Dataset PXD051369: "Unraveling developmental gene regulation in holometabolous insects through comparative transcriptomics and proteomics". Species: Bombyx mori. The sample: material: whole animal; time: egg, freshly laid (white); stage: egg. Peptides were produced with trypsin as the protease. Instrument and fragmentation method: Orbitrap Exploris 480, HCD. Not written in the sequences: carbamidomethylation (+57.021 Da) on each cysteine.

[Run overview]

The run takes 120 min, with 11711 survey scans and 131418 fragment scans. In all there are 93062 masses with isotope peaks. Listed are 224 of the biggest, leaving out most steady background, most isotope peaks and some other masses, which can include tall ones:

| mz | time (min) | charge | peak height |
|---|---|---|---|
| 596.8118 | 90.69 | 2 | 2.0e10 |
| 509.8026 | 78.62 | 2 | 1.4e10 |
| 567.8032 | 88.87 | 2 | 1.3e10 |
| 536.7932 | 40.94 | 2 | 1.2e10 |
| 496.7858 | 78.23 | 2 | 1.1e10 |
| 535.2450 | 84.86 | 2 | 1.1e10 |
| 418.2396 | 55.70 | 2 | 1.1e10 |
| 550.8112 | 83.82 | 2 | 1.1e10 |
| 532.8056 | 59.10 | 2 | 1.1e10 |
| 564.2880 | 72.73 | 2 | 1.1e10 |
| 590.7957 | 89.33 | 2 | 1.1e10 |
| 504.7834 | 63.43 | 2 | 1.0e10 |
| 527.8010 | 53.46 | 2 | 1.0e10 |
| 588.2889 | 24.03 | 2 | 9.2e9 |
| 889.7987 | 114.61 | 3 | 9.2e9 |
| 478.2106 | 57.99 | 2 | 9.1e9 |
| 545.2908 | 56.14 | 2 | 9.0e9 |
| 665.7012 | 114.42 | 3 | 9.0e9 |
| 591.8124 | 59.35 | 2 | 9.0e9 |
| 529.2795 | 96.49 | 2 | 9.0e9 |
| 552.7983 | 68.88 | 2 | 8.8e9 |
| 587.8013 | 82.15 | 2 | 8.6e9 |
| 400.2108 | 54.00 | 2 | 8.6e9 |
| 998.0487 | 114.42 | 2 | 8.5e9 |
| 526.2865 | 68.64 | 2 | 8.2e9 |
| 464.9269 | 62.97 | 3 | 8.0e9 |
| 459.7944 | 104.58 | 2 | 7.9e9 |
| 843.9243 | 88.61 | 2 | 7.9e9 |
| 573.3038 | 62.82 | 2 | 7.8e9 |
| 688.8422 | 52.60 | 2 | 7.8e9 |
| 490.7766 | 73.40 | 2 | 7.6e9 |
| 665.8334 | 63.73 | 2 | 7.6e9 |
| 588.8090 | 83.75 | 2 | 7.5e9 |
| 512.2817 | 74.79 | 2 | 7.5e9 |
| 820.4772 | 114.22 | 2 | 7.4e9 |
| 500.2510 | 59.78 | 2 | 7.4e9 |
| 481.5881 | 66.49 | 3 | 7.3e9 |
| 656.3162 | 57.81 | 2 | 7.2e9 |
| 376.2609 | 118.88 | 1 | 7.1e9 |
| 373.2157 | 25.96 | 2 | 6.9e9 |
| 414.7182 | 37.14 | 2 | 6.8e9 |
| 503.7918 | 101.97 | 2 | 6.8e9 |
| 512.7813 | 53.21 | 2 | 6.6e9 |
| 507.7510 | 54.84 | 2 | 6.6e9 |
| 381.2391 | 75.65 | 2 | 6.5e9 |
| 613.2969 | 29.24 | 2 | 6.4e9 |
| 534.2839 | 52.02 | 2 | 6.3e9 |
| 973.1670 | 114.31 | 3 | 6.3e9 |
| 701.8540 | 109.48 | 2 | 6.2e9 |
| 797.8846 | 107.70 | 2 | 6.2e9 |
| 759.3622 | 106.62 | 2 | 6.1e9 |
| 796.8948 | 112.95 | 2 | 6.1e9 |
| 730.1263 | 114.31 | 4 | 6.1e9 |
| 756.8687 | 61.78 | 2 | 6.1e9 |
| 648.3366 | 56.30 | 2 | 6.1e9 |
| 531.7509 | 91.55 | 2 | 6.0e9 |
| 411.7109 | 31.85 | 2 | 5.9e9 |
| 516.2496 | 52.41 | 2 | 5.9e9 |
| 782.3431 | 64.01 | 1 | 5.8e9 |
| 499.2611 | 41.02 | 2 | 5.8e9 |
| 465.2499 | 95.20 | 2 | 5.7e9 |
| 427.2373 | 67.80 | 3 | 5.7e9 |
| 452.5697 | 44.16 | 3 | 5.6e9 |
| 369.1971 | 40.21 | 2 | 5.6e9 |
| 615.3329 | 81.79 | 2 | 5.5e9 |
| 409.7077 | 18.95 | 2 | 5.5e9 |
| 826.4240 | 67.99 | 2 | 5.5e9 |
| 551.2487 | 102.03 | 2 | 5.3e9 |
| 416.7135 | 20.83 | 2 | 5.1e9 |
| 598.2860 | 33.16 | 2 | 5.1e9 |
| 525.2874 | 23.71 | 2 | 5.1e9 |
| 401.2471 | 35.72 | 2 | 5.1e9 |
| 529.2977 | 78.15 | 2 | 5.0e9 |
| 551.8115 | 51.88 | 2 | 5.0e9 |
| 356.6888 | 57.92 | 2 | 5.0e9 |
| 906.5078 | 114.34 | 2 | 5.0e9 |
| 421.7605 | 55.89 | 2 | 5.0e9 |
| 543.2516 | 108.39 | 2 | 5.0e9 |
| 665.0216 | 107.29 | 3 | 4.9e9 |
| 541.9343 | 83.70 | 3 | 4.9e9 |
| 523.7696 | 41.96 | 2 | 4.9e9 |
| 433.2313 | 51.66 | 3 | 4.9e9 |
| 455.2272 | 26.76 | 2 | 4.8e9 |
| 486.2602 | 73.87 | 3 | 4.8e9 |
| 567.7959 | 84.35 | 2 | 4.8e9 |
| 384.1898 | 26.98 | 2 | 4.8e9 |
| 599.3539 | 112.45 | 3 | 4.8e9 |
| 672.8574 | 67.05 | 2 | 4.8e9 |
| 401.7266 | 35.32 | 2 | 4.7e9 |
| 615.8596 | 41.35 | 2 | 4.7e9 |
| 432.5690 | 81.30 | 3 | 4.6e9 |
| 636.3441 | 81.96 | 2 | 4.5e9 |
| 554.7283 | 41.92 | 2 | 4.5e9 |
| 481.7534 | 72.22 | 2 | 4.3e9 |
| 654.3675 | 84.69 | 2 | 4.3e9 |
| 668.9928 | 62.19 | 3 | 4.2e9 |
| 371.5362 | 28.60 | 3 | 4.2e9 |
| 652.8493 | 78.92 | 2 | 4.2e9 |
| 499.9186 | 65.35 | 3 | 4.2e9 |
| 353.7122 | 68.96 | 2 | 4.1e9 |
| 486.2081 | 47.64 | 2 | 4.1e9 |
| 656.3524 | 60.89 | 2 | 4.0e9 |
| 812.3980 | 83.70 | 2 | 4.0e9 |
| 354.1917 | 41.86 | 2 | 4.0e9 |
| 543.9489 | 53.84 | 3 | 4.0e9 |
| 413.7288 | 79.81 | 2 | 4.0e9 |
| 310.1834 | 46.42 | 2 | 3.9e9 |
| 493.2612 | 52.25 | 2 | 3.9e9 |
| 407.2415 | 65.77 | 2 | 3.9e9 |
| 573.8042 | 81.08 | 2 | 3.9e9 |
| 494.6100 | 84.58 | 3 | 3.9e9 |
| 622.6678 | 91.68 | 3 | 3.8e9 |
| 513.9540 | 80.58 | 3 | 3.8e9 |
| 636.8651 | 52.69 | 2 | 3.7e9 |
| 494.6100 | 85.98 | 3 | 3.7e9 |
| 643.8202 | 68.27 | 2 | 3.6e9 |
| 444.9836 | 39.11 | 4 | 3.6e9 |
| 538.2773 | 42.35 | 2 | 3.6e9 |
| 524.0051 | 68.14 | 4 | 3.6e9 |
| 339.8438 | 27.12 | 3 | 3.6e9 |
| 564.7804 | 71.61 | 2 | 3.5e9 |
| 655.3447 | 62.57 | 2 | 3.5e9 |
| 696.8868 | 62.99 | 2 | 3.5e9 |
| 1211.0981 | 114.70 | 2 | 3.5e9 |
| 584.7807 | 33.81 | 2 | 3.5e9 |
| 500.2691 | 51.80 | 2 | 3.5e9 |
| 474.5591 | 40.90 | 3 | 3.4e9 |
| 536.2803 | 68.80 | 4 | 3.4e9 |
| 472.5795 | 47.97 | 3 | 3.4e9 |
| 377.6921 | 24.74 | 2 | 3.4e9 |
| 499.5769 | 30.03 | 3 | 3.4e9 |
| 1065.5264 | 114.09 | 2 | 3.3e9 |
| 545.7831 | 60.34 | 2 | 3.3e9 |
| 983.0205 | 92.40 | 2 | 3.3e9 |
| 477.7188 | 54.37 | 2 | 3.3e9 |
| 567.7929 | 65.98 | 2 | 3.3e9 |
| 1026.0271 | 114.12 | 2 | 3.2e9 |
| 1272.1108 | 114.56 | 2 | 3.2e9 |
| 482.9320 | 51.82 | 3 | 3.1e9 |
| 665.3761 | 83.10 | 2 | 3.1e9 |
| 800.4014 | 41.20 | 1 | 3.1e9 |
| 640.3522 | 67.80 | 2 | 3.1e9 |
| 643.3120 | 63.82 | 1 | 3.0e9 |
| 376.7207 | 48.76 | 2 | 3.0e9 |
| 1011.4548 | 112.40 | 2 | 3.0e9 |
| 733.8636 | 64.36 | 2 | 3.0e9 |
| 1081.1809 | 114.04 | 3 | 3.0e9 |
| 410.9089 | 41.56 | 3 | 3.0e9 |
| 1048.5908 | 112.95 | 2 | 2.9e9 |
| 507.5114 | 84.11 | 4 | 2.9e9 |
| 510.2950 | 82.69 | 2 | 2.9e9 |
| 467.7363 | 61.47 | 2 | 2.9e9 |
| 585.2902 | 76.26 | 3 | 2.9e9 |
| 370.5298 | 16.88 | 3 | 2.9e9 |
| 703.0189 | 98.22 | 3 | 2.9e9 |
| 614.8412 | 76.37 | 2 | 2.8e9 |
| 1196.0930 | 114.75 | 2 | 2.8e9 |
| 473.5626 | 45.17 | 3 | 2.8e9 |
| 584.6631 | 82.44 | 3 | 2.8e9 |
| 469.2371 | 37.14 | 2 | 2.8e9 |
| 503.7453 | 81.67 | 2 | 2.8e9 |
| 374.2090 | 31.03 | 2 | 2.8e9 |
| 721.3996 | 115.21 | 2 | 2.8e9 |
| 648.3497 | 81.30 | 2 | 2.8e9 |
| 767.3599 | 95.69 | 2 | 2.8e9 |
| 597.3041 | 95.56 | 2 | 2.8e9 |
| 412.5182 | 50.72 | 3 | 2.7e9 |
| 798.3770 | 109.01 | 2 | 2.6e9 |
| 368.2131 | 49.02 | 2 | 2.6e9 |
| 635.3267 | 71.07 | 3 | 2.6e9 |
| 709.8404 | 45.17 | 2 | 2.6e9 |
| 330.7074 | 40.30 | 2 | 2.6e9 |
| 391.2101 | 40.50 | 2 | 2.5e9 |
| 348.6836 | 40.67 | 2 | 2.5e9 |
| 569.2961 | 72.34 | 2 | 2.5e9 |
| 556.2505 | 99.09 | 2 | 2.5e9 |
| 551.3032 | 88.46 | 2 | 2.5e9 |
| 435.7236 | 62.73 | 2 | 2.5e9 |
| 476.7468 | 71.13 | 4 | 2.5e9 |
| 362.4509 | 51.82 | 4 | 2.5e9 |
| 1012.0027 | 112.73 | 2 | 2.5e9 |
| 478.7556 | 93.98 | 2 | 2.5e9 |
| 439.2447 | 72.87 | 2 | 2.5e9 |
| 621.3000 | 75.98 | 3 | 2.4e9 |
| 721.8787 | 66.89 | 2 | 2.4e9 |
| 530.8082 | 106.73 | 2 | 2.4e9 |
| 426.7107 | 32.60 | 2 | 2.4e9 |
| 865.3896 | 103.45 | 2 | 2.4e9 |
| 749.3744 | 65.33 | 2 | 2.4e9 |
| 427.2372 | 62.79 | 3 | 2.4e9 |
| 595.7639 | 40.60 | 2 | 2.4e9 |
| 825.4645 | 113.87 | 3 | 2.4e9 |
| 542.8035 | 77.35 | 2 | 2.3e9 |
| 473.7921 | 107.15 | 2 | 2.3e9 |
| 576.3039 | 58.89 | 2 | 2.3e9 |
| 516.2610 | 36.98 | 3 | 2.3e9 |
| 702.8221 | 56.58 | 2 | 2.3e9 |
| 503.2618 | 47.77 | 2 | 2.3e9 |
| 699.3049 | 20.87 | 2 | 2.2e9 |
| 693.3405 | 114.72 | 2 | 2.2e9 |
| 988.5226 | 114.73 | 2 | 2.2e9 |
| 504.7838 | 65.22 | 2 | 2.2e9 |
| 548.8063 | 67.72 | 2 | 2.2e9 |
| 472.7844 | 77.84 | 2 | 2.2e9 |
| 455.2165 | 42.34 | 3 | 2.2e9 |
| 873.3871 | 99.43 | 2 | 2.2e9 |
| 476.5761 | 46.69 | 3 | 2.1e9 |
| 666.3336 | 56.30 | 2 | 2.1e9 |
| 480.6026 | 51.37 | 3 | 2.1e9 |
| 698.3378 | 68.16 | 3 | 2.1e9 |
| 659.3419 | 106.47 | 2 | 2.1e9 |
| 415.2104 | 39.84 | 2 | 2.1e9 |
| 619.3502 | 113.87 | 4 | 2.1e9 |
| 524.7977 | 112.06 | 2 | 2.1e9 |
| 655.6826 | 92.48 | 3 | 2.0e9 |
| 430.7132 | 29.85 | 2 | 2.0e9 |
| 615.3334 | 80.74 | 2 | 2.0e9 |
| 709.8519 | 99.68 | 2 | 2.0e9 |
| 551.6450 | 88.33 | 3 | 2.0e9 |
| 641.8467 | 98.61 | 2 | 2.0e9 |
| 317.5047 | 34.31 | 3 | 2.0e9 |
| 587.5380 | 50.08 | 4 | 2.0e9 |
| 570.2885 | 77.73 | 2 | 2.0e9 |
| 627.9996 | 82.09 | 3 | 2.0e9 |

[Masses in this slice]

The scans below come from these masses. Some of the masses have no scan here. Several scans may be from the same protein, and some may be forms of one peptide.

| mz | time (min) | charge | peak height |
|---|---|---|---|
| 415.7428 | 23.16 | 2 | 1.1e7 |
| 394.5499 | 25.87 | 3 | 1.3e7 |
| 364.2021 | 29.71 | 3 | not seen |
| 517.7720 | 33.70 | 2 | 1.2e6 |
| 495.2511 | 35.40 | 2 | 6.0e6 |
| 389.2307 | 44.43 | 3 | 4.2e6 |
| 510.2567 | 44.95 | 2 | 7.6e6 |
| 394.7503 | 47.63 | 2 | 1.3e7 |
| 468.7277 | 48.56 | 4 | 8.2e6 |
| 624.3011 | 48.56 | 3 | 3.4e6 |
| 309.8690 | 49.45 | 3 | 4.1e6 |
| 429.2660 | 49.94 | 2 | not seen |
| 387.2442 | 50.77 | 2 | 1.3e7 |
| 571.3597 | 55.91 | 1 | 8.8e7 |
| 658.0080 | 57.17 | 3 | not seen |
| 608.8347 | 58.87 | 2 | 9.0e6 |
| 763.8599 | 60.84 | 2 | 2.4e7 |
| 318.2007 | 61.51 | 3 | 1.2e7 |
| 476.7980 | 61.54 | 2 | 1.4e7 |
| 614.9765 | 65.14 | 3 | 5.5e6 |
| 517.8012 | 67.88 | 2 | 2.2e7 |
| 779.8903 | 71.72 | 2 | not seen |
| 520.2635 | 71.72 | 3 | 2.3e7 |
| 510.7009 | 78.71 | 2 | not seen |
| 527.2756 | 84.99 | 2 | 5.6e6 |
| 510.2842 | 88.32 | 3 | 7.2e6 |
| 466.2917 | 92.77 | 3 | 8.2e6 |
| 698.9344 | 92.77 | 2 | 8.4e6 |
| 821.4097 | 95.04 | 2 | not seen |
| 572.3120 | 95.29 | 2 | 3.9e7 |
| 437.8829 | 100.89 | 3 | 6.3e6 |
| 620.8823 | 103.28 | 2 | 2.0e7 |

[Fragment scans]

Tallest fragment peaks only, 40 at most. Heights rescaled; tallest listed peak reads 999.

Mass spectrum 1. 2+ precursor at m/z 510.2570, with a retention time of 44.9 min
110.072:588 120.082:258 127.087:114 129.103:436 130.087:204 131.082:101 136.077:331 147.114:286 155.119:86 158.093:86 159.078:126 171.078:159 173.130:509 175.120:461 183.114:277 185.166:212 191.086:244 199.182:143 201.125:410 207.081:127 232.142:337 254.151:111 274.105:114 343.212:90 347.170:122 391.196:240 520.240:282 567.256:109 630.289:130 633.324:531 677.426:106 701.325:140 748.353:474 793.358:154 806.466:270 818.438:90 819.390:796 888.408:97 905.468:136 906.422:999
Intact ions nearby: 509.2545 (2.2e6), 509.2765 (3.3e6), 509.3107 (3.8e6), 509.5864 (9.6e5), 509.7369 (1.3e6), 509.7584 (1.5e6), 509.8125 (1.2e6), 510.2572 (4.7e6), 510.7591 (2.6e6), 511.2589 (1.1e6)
Sequence: LSADLESER (confident)
Fragment assignments:
m/z 175.120: y1
m/z 391.196: y3
m/z 520.240: y4
m/z 633.324: y5
m/z 748.353: y6
m/z 819.390: y7
m/z 906.422: y8
m/z 201.125: b2
m/z 158.093: y1-NH3
m/z 888.408: y8-H2O
m/z 183.114: b2-H2O
m/z 254.151: b3-H2O
m/z 173.130: a2
m/z 131.082: int. SA-CO
m/z 159.078: int. SA
m/z 274.105: int. SAD

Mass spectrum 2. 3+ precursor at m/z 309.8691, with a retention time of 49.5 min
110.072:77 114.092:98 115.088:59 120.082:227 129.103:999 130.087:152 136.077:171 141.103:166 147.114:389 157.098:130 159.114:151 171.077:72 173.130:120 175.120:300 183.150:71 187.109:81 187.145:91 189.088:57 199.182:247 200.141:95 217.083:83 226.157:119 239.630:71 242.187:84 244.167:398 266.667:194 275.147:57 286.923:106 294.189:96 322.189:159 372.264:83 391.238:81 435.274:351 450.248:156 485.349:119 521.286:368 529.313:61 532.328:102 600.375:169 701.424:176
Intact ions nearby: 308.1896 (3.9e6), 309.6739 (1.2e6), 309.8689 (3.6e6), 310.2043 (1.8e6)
Sequence: LITDLKPK (confident)
Fragment assignments:
m/z 147.114: y1
m/z 244.167: y2
m/z 372.264: y3
m/z 485.349: y4
m/z 600.375: y5
m/z 701.424: y6
m/z 129.103: y1-H2O
m/z 130.087: y1-NH3
m/z 226.157: y2-H2O
m/z 199.182: a2

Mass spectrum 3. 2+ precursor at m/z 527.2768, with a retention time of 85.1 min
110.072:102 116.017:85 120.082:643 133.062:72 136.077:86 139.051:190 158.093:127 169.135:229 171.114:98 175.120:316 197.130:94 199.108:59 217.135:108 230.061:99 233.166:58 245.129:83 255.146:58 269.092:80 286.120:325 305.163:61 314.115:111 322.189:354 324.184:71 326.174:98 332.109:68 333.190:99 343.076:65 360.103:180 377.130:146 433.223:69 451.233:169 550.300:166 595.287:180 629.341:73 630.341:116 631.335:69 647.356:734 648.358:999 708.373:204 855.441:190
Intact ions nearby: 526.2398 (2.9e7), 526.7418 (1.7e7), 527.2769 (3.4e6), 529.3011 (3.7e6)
Sequence: TPFLFDSAR (confident)
Fragment assignments:
m/z 175.120: y1
m/z 333.190: y3
m/z 595.287: y5
m/z 708.373: y6
m/z 855.441: y7
m/z 199.108: b2
m/z 158.093: y1-NH3
m/z 171.114: a2
m/z 120.082: imm. F

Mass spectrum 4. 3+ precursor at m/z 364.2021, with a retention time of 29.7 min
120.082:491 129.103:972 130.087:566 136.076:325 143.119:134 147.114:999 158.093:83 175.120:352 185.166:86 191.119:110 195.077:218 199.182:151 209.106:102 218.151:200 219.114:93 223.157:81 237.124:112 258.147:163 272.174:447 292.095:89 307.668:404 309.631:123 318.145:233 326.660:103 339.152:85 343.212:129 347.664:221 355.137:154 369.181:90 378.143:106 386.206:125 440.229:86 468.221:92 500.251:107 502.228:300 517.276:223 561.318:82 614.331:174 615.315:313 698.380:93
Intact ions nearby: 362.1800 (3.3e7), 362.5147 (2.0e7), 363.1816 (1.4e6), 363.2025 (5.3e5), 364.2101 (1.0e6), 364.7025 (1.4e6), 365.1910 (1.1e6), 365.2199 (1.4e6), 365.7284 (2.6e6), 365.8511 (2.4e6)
Sequence: LAHAHFAPAR (tentative) or LNGSTELVEK at M+1 (doubtful)
More than one sequence is compatible with the scan.
Fragment assignments (top candidate):
m/z 175.120: y1
m/z 343.212: y3
m/z 561.318: y5
m/z 698.380: y6
m/z 158.093: y1-NH3
m/z 120.082: imm. F

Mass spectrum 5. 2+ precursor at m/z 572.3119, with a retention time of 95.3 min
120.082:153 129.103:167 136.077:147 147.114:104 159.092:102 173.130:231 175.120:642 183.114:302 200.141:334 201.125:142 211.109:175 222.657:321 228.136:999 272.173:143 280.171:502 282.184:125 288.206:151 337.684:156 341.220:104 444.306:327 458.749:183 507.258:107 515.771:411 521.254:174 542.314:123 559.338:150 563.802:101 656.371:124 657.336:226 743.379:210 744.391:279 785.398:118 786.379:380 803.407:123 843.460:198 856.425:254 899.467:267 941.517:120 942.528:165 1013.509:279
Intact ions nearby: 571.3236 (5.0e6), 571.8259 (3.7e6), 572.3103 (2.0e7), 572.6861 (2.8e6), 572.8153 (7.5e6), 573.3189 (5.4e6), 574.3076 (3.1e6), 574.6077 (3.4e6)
Sequence: SPITADDRLR (tentative) or SPITDADRLR (doubtful)
Two adjacent residues could be the other way round.
Fragment assignments (top candidate):
m/z 175.120: y1
m/z 288.206: y2
m/z 444.306: y3
m/z 559.338: y4
m/z 337.684: y5²⁺
m/z 856.425: b8
m/z 542.314: y4-NH3
m/z 657.336: y5-NH3
m/z 941.517: y8-H2O
m/z 280.171: b3-H2O
m/z 563.802: parent-NH3²⁺

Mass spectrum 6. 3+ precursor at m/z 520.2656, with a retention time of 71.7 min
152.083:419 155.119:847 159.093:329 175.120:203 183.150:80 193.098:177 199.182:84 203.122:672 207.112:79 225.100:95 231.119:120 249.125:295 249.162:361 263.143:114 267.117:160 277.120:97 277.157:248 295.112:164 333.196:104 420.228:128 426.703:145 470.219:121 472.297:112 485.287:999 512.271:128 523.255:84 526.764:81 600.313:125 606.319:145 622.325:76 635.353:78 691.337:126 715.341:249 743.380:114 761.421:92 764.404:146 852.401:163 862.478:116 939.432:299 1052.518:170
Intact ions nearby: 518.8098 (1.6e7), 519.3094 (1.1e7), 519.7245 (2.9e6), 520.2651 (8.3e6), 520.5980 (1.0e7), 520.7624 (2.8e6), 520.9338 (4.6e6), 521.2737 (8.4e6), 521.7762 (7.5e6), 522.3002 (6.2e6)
Sequence: VMYLLSHDDPNVR (confident)
Fragment assignments:
m/z 175.120: y1
m/z 485.287: y4
m/z 600.313: y5
m/z 715.341: y6
m/z 852.401: y7
m/z 426.703: y7²⁺
m/z 939.432: y8
m/z 470.219: y8²⁺
m/z 1052.518: y9
m/z 526.764: y9²⁺
m/z 231.119: b2
m/z 203.122: a2
m/z 225.100: int. SH
m/z 249.162: int. YL-CO
m/z 267.117: int. MY-CO
m/z 277.157: int. YL
m/z 295.112: int. MY

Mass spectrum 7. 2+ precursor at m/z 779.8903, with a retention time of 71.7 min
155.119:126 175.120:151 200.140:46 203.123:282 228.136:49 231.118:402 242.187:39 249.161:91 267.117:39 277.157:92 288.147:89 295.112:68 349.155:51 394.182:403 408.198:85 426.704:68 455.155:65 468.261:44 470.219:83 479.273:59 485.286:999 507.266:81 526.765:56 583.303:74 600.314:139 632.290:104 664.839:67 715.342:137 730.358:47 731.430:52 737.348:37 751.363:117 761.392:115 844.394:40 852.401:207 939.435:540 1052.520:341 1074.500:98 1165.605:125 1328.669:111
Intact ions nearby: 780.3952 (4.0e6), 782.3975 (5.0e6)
The same neutral mass as scan 6, in a different charge state and at about the same time. Recurring here: scan 6's y5, y6, y7, y7²⁺, y8, y8²⁺, y9 and y9²⁺.
Sequence: VMYLLSHDDPNVR (confident)
Fragment assignments:
m/z 175.120: y1
m/z 485.286: y4
m/z 600.314: y5
m/z 715.342: y6
m/z 852.401: y7
m/z 426.704: y7²⁺
m/z 939.435: y8
m/z 470.219: y8²⁺
m/z 1052.520: y9
m/z 526.765: y9²⁺
m/z 1165.605: y10
m/z 583.303: y10²⁺
m/z 1328.669: y11
m/z 664.839: y11²⁺
m/z 730.358: y12²⁺
m/z 231.118: b2
m/z 394.182: b3
m/z 507.266: b4
m/z 1074.500: b9
m/z 468.261: y4-NH3
m/z 203.123: a2
m/z 479.273: a4
m/z 249.161: int. YL-CO
m/z 267.117: int. MY-CO
m/z 277.157: int. YL
m/z 295.112: int. MY
m/z 408.198: int. MYL
m/z 455.155: int. SHDD

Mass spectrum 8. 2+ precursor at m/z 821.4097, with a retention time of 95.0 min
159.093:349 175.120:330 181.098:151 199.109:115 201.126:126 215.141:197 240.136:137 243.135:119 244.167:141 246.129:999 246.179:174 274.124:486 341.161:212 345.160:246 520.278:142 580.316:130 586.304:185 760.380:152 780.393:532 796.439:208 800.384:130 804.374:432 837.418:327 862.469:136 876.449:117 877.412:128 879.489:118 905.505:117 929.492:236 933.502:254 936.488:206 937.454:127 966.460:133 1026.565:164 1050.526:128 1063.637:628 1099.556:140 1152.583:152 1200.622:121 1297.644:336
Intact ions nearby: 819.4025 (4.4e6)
Sequence: CIAPTYVGDFNLSGK (fairly confident)
Fragment assignments:
m/z 780.393: y7
m/z 837.418: y8
m/z 936.488: y9
m/z 1099.556: y10
m/z 1200.622: y11
m/z 1297.644: y12
m/z 274.124: b2
m/z 345.160: b3
m/z 246.129: a2

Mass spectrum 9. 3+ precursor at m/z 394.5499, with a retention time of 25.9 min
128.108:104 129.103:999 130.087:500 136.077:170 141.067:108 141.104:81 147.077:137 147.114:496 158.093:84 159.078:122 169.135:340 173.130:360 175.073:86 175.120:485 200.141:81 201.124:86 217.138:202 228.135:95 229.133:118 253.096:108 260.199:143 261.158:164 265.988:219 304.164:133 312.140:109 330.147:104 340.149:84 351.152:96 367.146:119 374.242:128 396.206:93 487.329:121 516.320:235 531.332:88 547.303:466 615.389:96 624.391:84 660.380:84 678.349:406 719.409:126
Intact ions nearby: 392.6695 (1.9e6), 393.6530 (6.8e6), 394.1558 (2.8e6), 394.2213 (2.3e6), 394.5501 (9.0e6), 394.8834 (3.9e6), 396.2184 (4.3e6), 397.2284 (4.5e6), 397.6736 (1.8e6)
Sequence: KGENEHINLK (confident)
Fragment assignments:
m/z 147.114: y1
m/z 260.199: y2
m/z 374.242: y3
m/z 487.329: y4
m/z 624.391: y5
m/z 129.103: y1-H2O
m/z 130.087: y1-NH3

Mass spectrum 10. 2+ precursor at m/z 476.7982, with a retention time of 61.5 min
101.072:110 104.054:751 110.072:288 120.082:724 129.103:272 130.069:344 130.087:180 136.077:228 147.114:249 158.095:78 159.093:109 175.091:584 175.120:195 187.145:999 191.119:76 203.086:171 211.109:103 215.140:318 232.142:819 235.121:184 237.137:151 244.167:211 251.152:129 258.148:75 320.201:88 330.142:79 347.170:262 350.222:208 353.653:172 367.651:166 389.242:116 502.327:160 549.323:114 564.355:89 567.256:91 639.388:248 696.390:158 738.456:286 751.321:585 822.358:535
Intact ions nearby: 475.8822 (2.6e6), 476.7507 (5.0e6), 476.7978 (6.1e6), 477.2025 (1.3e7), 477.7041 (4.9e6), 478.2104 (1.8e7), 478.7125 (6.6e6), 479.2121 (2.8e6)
Sequence: TLVHLLEK (confident)
Fragment assignments:
m/z 147.114: y1
m/z 389.242: y3
m/z 502.327: y4
m/z 639.388: y5
m/z 320.201: y5²⁺
m/z 738.456: y6
m/z 215.140: b2
m/z 564.355: b5
m/z 129.103: y1-H2O
m/z 130.087: y1-NH3
m/z 258.148: y2-H2O
m/z 187.145: a2
m/z 350.222: int. LVH
m/z 110.072: imm. H

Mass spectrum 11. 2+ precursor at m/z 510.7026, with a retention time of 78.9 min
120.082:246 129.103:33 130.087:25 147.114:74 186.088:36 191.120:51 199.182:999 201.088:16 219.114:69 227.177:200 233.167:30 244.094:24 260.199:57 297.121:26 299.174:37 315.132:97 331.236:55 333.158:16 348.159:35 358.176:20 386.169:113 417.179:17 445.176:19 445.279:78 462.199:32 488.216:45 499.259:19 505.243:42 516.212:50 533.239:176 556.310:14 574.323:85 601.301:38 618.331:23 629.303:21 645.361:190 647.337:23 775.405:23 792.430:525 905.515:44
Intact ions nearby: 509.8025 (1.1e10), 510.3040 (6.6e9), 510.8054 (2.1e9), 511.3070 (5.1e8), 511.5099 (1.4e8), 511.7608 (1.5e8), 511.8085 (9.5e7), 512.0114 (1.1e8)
Sequence: none found
Seems to contain ions of: LIFAENAIK/2 at m/z 509.80, with y1 147.114, b2 227.177, y2 260.199, y3 331.236, b4 445.279, b5 574.323, y6 645.361, y7 792.430, y8 905.515

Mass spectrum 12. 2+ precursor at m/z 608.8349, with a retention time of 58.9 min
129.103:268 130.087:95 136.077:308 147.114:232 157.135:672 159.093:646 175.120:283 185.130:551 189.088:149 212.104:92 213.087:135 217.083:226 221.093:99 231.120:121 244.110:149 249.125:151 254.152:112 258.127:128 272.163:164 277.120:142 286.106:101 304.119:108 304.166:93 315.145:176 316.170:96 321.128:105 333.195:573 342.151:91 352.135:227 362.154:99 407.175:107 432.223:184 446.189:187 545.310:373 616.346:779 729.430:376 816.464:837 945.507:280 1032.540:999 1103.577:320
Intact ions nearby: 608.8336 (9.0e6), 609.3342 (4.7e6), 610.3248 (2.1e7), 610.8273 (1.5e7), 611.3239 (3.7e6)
Sequence: LASESLALQER (confident)
Fragment assignments:
m/z 175.120: y1
m/z 304.166: y2
m/z 432.223: y3
m/z 545.310: y4
m/z 616.346: y5
m/z 729.430: y6
m/z 816.464: y7
m/z 945.507: y8
m/z 1032.540: y9
m/z 1103.577: y10
m/z 185.130: b2
m/z 272.163: b3
m/z 254.152: b3-H2O
m/z 157.135: a2
m/z 189.088: int. SE-CO
m/z 217.083: int. SE
m/z 286.106: int. SES-H2O
m/z 304.119: int. SES

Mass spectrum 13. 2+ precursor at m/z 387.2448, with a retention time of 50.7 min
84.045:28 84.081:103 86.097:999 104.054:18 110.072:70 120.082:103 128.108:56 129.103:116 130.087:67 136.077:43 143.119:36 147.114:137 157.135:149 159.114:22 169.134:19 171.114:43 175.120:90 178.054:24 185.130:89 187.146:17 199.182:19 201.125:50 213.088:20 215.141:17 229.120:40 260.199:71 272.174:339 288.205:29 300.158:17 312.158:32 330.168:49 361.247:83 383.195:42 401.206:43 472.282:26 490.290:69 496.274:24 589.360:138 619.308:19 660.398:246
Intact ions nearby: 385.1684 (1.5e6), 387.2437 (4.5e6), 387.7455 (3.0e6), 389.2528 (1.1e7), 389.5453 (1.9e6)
Sequence: IAVETLK (confident)
Fragment assignments:
m/z 147.114: y1
m/z 260.199: y2
m/z 361.247: y3
m/z 490.290: y4
m/z 589.360: y5
m/z 660.398: y6
m/z 185.130: b2
m/z 129.103: y1-H2O
m/z 130.087: y1-NH3
m/z 472.282: y4-H2O
m/z 157.135: a2
m/z 143.119: int. AV-CO
m/z 171.114: int. AV
m/z 187.146: int. TL-CO
m/z 201.125: int. VE-CO
m/z 215.141: int. TL
m/z 229.120: int. VE
m/z 300.158: int. AVE
m/z 312.158: int. VET-H2O
m/z 330.168: int. VET
m/z 401.206: int. AVET
m/z 84.045: imm. E-H2O
m/z 84.081: imm. K-NH3
m/z 86.097: imm. L/I

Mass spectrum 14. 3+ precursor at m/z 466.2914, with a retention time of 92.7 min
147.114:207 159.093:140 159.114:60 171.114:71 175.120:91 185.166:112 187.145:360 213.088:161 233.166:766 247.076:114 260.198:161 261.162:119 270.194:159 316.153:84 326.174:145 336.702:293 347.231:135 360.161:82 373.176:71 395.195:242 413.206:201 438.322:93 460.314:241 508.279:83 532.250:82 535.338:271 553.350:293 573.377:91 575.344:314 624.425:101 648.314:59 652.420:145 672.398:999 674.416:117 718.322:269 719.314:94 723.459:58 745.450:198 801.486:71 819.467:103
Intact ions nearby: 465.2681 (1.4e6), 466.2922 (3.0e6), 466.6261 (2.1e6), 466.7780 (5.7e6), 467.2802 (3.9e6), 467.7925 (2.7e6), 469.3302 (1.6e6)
Sequence: RIPVSVAVSDIIK (confident)
Fragment assignments:
m/z 147.114: y1
m/z 260.198: y2
m/z 187.145: y3²⁺
m/z 575.344: y5
m/z 674.416: y6
m/z 745.450: y7
m/z 270.194: b2
m/z 553.350: b5
m/z 652.420: b6
m/z 723.459: b7
m/z 175.120: b3-H2O²⁺
m/z 535.338: b5-H2O
m/z 624.425: a6
m/z 316.153: int. SDI
m/z 373.176: int. AVSD
Apparently also in the isolation window: IFPDLSIK/2 at m/z 466.78, with b2 261.162, y3 347.231, y4 460.314, y6 672.398, y7 819.467

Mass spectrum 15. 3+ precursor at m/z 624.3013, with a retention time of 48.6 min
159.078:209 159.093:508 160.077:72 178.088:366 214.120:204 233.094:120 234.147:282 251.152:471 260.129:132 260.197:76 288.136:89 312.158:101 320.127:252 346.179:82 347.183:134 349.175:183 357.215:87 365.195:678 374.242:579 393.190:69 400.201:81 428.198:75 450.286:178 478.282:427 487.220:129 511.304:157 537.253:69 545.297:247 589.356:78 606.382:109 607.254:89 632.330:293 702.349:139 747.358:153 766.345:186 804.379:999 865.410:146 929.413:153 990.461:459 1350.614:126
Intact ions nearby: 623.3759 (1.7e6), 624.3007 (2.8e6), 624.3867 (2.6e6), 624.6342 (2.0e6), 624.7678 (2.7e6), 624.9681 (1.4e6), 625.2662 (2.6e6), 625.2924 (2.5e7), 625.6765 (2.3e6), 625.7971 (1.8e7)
Sequence: VNAVHPGYVDTDMTSHK (tentative)
Fragment assignments:
m/z 1350.614: y12
m/z 214.120: b2

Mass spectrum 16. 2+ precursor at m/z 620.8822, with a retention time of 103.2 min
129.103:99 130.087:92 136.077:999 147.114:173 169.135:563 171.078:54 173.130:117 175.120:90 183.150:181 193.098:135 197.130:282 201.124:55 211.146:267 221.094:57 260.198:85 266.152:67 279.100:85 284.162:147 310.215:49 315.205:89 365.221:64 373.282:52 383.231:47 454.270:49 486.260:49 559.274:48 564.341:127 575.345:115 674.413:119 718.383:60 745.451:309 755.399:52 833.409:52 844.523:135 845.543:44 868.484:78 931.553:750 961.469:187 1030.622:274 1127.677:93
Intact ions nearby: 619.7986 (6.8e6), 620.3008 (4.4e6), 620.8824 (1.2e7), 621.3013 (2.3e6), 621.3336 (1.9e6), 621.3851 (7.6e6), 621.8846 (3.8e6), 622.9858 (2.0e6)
Relative to scan 14, this peptide measures about 156.10 Da lighter. The peaks in common include scan 14's y1, y2, y5, y6 and y7.
Sequence: IPVSVAVSDIIK (confident)
Fragment assignments:
m/z 147.114: y1
m/z 260.198: y2
m/z 373.282: y3
m/z 575.345: y5
m/z 674.413: y6
m/z 745.451: y7
m/z 844.523: y8
m/z 931.553: y9
m/z 1030.622: y10
m/z 1127.677: y11
m/z 564.341: y11²⁺
m/z 211.146: b2
m/z 310.215: b3
m/z 868.484: b9
m/z 129.103: y1-H2O
m/z 130.087: y1-NH3
m/z 183.150: a2
m/z 169.135: int. PV-CO
m/z 197.130: int. PV
m/z 266.152: int. PVS-H2O
m/z 284.162: int. PVS
m/z 383.231: int. PVSV
m/z 454.270: int. PVSVA

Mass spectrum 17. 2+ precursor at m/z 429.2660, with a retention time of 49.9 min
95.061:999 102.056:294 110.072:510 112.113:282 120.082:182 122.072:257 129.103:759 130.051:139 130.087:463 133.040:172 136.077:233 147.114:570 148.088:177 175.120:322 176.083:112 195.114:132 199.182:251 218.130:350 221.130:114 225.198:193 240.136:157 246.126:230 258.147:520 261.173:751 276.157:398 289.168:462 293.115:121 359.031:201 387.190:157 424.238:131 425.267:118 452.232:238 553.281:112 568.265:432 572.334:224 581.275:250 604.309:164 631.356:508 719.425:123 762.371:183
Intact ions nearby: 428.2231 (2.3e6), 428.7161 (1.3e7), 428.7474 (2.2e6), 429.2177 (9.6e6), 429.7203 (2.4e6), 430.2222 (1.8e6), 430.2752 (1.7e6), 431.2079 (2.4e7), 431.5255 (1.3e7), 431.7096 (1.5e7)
Sequence: none found

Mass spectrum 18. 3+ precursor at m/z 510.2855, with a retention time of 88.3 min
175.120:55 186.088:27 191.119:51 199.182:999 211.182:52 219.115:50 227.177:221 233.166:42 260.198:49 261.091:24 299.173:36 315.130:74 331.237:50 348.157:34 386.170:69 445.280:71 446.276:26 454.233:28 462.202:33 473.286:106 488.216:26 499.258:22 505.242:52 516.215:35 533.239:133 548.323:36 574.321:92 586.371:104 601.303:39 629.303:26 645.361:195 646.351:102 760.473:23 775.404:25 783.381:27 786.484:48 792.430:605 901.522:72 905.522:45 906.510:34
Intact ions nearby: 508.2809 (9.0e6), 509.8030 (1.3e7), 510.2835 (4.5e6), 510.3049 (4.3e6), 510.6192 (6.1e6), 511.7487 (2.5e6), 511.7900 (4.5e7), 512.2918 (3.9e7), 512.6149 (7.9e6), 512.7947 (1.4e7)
Sequence: VGIDDKDSIINALR (fairly confident)
Fragment assignments:
m/z 175.120: y1
m/z 473.286: y4
m/z 586.371: y5
m/z 786.484: y7
m/z 901.522: y8
Apparently also in the isolation window: LIFAENAIK/2 at m/z 509.80, with b2 227.177, y2 260.198, y3 331.237, y4 445.280, y5 574.321, y6 645.361, y7 792.430

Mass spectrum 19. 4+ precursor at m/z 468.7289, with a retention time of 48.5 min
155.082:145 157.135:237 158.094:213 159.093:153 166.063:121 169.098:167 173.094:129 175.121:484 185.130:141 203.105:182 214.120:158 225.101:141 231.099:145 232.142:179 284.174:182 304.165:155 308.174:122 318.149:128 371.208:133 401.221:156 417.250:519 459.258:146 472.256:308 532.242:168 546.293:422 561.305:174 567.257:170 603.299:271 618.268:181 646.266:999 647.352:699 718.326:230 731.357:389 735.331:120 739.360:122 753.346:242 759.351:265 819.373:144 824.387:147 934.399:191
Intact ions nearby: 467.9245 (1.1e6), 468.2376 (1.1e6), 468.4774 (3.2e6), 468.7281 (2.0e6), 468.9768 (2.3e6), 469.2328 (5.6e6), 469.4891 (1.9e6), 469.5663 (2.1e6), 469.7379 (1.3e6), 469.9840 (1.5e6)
Sequence: VNAVHPGYVDTDMTSHK at M+1 (confident)
Fragment assignments:
m/z 284.174: y2
m/z 371.208: y3
m/z 472.256: y4
m/z 603.299: y5
m/z 718.326: y6
m/z 819.373: y7
m/z 934.399: y8
m/z 214.120: b2
m/z 735.331: y13-H2O²⁺
m/z 308.174: int. AVH
m/z 318.149: int. PGY
m/z 532.242: int. PGYVD

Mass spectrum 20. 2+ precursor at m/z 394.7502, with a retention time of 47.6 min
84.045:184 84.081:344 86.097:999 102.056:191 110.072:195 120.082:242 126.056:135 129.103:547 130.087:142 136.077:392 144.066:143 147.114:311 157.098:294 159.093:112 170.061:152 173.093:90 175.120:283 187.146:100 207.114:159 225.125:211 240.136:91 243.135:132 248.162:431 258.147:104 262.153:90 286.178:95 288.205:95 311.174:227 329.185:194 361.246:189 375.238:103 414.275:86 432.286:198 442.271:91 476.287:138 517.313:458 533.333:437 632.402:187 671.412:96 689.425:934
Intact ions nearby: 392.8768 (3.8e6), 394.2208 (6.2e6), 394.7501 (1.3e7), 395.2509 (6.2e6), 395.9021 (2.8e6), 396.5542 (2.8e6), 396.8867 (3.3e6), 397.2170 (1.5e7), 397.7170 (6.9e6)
Sequence: VGVTALTK (confident)
Fragment assignments:
m/z 147.114: y1
m/z 248.162: y2
m/z 361.246: y3
m/z 432.286: y4
m/z 533.333: y5
m/z 632.402: y6
m/z 689.425: y7
m/z 157.098: b2
m/z 130.087: y1-NH3
m/z 414.275: y4-H2O
m/z 671.412: y7-H2O
m/z 129.103: a2
m/z 173.093: int. TA
m/z 240.136: int. GVT-H2O
m/z 258.147: int. GVT
m/z 286.178: int. TAL
m/z 329.185: int. GVTA
m/z 84.081: imm. K-NH3
m/z 86.097: imm. L/I

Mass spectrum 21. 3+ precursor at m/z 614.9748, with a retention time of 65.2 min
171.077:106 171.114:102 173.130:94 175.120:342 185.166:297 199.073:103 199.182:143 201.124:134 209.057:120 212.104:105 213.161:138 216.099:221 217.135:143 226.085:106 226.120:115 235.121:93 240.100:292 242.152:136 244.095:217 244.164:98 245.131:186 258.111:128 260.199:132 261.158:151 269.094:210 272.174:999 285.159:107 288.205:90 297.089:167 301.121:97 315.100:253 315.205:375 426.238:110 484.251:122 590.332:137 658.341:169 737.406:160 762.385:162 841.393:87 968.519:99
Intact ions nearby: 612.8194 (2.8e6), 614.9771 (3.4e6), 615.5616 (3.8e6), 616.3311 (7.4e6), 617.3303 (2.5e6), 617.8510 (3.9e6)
Sequence: NEGLNPSYHQLDITNK (fairly confident)
Fragment assignments:
m/z 261.158: y2
m/z 968.519: y8
m/z 658.341: y11²⁺
m/z 244.095: b2
m/z 226.085: b2-H2O
m/z 216.099: a2

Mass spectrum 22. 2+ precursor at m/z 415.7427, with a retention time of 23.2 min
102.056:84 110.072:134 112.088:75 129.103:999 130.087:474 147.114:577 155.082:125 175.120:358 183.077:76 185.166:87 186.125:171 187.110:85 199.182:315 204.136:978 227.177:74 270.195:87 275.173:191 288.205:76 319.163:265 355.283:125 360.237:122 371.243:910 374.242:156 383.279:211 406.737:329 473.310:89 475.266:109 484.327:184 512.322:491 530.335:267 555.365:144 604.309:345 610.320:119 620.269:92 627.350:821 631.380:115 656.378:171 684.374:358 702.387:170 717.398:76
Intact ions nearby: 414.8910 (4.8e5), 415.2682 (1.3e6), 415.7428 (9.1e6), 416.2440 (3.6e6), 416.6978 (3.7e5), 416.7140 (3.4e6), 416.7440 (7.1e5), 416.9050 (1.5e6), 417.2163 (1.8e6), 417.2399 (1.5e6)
Sequence: QAGTVVGAK (fairly confident)
Fragment assignments:
m/z 147.114: y1
m/z 275.173: y3
m/z 374.242: y4
m/z 473.310: y5
m/z 631.380: y7
m/z 684.374: b8
m/z 129.103: y1-H2O
m/z 130.087: y1-NH3
m/z 183.077: b2-NH3
m/z 656.378: a8
m/z 406.737: parent-H2O²⁺

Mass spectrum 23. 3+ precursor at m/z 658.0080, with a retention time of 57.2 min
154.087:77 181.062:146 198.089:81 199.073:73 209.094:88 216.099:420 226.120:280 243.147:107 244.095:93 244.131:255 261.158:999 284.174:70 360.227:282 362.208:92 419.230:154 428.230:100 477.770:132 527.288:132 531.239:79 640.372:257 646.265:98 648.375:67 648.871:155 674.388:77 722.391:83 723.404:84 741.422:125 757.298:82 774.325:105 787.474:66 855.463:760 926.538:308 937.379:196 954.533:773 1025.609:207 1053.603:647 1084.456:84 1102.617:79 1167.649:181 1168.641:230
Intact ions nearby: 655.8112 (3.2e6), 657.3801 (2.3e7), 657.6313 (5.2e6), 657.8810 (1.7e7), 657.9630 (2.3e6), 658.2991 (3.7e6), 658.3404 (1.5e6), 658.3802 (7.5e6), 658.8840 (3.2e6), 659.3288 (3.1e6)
Sequence: NEGLNPSYHQLDITNKK at M+1 (tentative)
Fragment assignments:
m/z 722.391: y12²⁺
m/z 244.095: b2
m/z 855.463: y15-H2O²⁺
m/z 216.099: a2

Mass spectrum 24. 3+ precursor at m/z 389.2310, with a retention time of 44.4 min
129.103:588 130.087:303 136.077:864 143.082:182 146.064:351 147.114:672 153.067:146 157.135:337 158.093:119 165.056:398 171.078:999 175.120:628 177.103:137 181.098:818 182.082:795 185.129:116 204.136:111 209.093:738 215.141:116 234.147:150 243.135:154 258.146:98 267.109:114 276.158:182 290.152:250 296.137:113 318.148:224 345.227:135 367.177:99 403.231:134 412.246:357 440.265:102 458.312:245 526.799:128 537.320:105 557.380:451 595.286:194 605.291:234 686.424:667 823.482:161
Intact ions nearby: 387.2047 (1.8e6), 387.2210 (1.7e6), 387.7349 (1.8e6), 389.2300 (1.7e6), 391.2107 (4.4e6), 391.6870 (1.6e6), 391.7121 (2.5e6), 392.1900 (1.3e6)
Sequence: IASAHEVIVAR (confident)
Fragment assignments:
m/z 175.120: y1
m/z 345.227: y3
m/z 458.312: y4
m/z 557.380: y5
m/z 686.424: y6
m/z 823.482: y7
m/z 412.246: y7²⁺
m/z 526.799: y10²⁺
m/z 185.129: b2
m/z 158.093: y1-NH3
m/z 157.135: a2
m/z 296.137: int. SAH
m/z 367.177: int. ASAH

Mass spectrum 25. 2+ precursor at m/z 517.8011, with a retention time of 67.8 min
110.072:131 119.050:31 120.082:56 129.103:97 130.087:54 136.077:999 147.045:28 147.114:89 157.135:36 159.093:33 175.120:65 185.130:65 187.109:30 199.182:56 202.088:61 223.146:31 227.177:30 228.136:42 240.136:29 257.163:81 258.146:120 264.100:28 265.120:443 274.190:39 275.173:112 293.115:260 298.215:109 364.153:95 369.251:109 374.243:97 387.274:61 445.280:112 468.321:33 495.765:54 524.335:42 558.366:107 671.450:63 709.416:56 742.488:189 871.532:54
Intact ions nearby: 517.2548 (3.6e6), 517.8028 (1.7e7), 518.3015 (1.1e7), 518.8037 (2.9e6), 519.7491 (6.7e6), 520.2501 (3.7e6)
Sequence: YEALLAVQK (confident)
Fragment assignments:
m/z 147.114: y1
m/z 275.173: y2
m/z 374.243: y3
m/z 445.280: y4
m/z 223.146: y4²⁺
m/z 558.366: y5
m/z 671.450: y6
m/z 742.488: y7
m/z 871.532: y8
m/z 293.115: b2
m/z 364.153: b3
m/z 129.103: y1-H2O
m/z 130.087: y1-NH3
m/z 257.163: y2-H2O
m/z 258.146: y2-NH3
m/z 265.120: a2
m/z 157.135: int. AL-CO
m/z 185.130: int. AL
m/z 199.182: int. LL-CO
m/z 227.177: int. LL
m/z 228.136: int. VQ
m/z 298.215: int. ALL
m/z 369.251: int. ALLA
m/z 136.077: imm. Y

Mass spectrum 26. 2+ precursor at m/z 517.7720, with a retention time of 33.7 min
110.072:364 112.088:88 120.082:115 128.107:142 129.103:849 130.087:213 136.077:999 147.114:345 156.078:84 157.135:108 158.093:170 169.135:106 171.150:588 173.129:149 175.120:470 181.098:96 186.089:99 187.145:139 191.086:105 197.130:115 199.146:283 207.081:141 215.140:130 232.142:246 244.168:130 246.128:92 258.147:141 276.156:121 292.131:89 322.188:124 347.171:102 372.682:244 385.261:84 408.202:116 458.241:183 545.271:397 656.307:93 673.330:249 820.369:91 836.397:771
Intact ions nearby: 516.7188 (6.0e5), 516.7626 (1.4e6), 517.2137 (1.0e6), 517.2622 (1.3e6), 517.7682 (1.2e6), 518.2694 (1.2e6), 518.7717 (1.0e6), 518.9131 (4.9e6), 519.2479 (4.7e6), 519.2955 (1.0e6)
Sequence: VVYQSPGER (fairly confident)
Fragment assignments:
m/z 175.120: y1
m/z 458.241: y4
m/z 545.271: y5
m/z 673.330: y6
m/z 836.397: y7
m/z 199.146: b2
m/z 158.093: y1-NH3
m/z 656.307: y6-NH3
m/z 171.150: a2
m/z 292.131: int. YQ
m/z 112.088: imm. R-NH3
m/z 136.077: imm. Y

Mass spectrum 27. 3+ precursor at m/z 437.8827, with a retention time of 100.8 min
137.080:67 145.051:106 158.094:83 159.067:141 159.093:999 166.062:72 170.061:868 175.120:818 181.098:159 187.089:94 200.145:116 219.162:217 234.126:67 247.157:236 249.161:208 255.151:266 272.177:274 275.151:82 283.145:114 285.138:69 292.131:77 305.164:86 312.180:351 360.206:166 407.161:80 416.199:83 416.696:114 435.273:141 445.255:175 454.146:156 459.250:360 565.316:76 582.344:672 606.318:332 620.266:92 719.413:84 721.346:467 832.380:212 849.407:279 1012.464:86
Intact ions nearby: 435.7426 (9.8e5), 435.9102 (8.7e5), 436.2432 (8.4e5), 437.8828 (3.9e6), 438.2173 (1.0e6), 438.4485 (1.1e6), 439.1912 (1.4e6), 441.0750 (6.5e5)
Sequence: WLYQDFFHR (confident)
Fragment assignments:
m/z 175.120: y1
m/z 312.180: y2
m/z 459.250: y3
m/z 606.318: y4
m/z 721.346: y5
m/z 849.407: y6
m/z 1012.464: y7
m/z 158.094: y1-NH3
m/z 832.380: y6-NH3
m/z 416.199: y6-H2O²⁺
m/z 416.696: y6-NH3²⁺
m/z 272.177: a2
m/z 285.138: int. FH
m/z 292.131: int. YQ
m/z 407.161: int. YQD
m/z 159.093: imm. W

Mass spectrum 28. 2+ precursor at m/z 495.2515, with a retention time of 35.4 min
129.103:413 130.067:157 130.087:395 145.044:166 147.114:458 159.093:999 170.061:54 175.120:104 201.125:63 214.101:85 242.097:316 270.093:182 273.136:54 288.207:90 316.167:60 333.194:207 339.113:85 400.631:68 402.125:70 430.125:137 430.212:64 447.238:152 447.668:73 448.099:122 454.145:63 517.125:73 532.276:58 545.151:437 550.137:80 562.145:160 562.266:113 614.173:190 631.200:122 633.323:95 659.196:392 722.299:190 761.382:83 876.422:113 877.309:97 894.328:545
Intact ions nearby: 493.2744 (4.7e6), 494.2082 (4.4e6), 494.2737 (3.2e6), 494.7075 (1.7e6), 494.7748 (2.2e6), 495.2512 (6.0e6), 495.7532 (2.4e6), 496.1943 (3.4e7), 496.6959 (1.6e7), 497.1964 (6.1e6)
Sequence: LDQTDEIR (fairly confident)
Fragment assignments:
m/z 175.120: y1
m/z 288.207: y2
m/z 532.276: y4
m/z 633.323: y5
m/z 761.382: y6
m/z 201.125: a2

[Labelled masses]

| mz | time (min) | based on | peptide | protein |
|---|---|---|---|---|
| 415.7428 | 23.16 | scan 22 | QAGTVVGAK | V-type proton ATPase subunit H (Q1HPJ9) |
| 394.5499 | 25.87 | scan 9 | KGENEHINLK | Smt3 |
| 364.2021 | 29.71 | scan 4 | LAHAHFAPAR (only a guess) | Protein mahjong (A0A8R2AN20), if the peptide is right |
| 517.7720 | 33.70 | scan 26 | VVYQSPGER | Unconventional myosin-Va (A0A8R2LZS8) |
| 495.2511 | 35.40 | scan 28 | LDQTDEIR | Unconventional myosin-Va (A0A8R2LZS8) |
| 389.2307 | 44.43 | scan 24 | IASAHEVIVAR | Unconventional myosin-Va (A0A8R2LZS8) |
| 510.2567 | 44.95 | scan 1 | LSADLESER | Unconventional myosin-Va (A0A8R2LZS8) |
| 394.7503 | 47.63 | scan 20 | VGVTALTK | carbonyl reductase (NADPH) (A0A8R2AIK7) |
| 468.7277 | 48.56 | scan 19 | VNAVHPGYVDTDMTSHK at M+1 | carbonyl reductase (NADPH) (A0A8R2AIK7) |
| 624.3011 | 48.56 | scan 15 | VNAVHPGYVDTDMTSHK (uncertain) | carbonyl reductase (NADPH) (A0A8R2AIK7), if the peptide is right |
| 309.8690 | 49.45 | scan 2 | LITDLKPK | Unconventional myosin-Va (A0A8R2LZS8) |
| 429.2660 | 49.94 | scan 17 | unlabelled | - |
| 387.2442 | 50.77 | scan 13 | IAVETLK | carbonyl reductase (NADPH) (A0A8R2AIK7) |
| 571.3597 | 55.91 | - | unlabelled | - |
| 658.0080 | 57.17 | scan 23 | NEGLNPSYHQLDITNKK at M+1 (only a guess) | carbonyl reductase (NADPH) (A0A8R2AIK7), if the peptide is right |
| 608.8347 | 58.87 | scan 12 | LASESLALQER | Unconventional myosin-Va (A0A8R2LZS8) |
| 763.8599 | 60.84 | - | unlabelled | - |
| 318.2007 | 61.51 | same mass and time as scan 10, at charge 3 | TLVHLLEK | V-type proton ATPase subunit H (Q1HPJ9) |
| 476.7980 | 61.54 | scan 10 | TLVHLLEK | V-type proton ATPase subunit H (Q1HPJ9) |
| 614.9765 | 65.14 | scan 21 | NEGLNPSYHQLDITNK | carbonyl reductase (NADPH) (A0A8R2AIK7) |
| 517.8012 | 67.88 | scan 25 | YEALLAVQK | V-type proton ATPase subunit H (Q1HPJ9) |
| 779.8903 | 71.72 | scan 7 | VMYLLSHDDPNVR | V-type proton ATPase subunit H (Q1HPJ9) |
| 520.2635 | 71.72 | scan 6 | VMYLLSHDDPNVR | V-type proton ATPase subunit H (Q1HPJ9) |
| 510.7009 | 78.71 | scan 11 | unlabelled | - |
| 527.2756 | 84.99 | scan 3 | TPFLFDSAR | Unconventional myosin-Va (A0A8R2LZS8) |
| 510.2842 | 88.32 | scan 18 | VGIDDKDSIINALR | Unconventional myosin-Va (A0A8R2LZS8) |
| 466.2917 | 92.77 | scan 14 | RIPVSVAVSDIIK | G protein gamma domain-containing protein (A0A8R1WEP0) |
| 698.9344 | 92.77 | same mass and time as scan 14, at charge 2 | RIPVSVAVSDIIK | G protein gamma domain-containing protein (A0A8R1WEP0) |
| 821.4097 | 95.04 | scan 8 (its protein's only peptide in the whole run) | CIAPTYVGDFNLSGK | deoxyhypusine synthase (B5U1G9) (rests on one peptide) |
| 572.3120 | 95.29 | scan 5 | SPITADDRLR (only a guess) | - |
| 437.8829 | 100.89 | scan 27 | WLYQDFFHR | Unconventional myosin-Va (A0A8R2LZS8) |
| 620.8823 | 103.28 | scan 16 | IPVSVAVSDIIK | G protein gamma domain-containing protein (A0A8R1WEP0) |

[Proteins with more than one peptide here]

- Scans 1, 2, 3, 12, 18, 24, 26, 27 and 28: 9 peptides of Unconventional myosin-Va (A0A8R2LZS8). These scans cover residues 40-47, 247-255, 385-395, 674-682, 707-715, 982-995, 1062-1070, 1369-1379 and 1459-1466 of its 1827 residues.
- Scans 6, 7, 10, 22 and 25: 4 peptides of V-type proton ATPase subunit H (733031, Q1HPJ9). These scans cover residues 380-387, 424-445 and 466-474 of its 475 residues.
- Scans 13, 19, 20 and 21: 4 peptides of carbonyl reductase (NADPH) (101745818, A0A8R2AIK7). These scans cover residues 43-65, 195-202 and 215-231 of its 270 residues. Scans 15 and 23 may belong here too.
- Scans 14 and 16: 2 peptides of G protein gamma domain-containing protein (A0A8R1WEP0). These scans cover residues 26-38 of its 70 residues.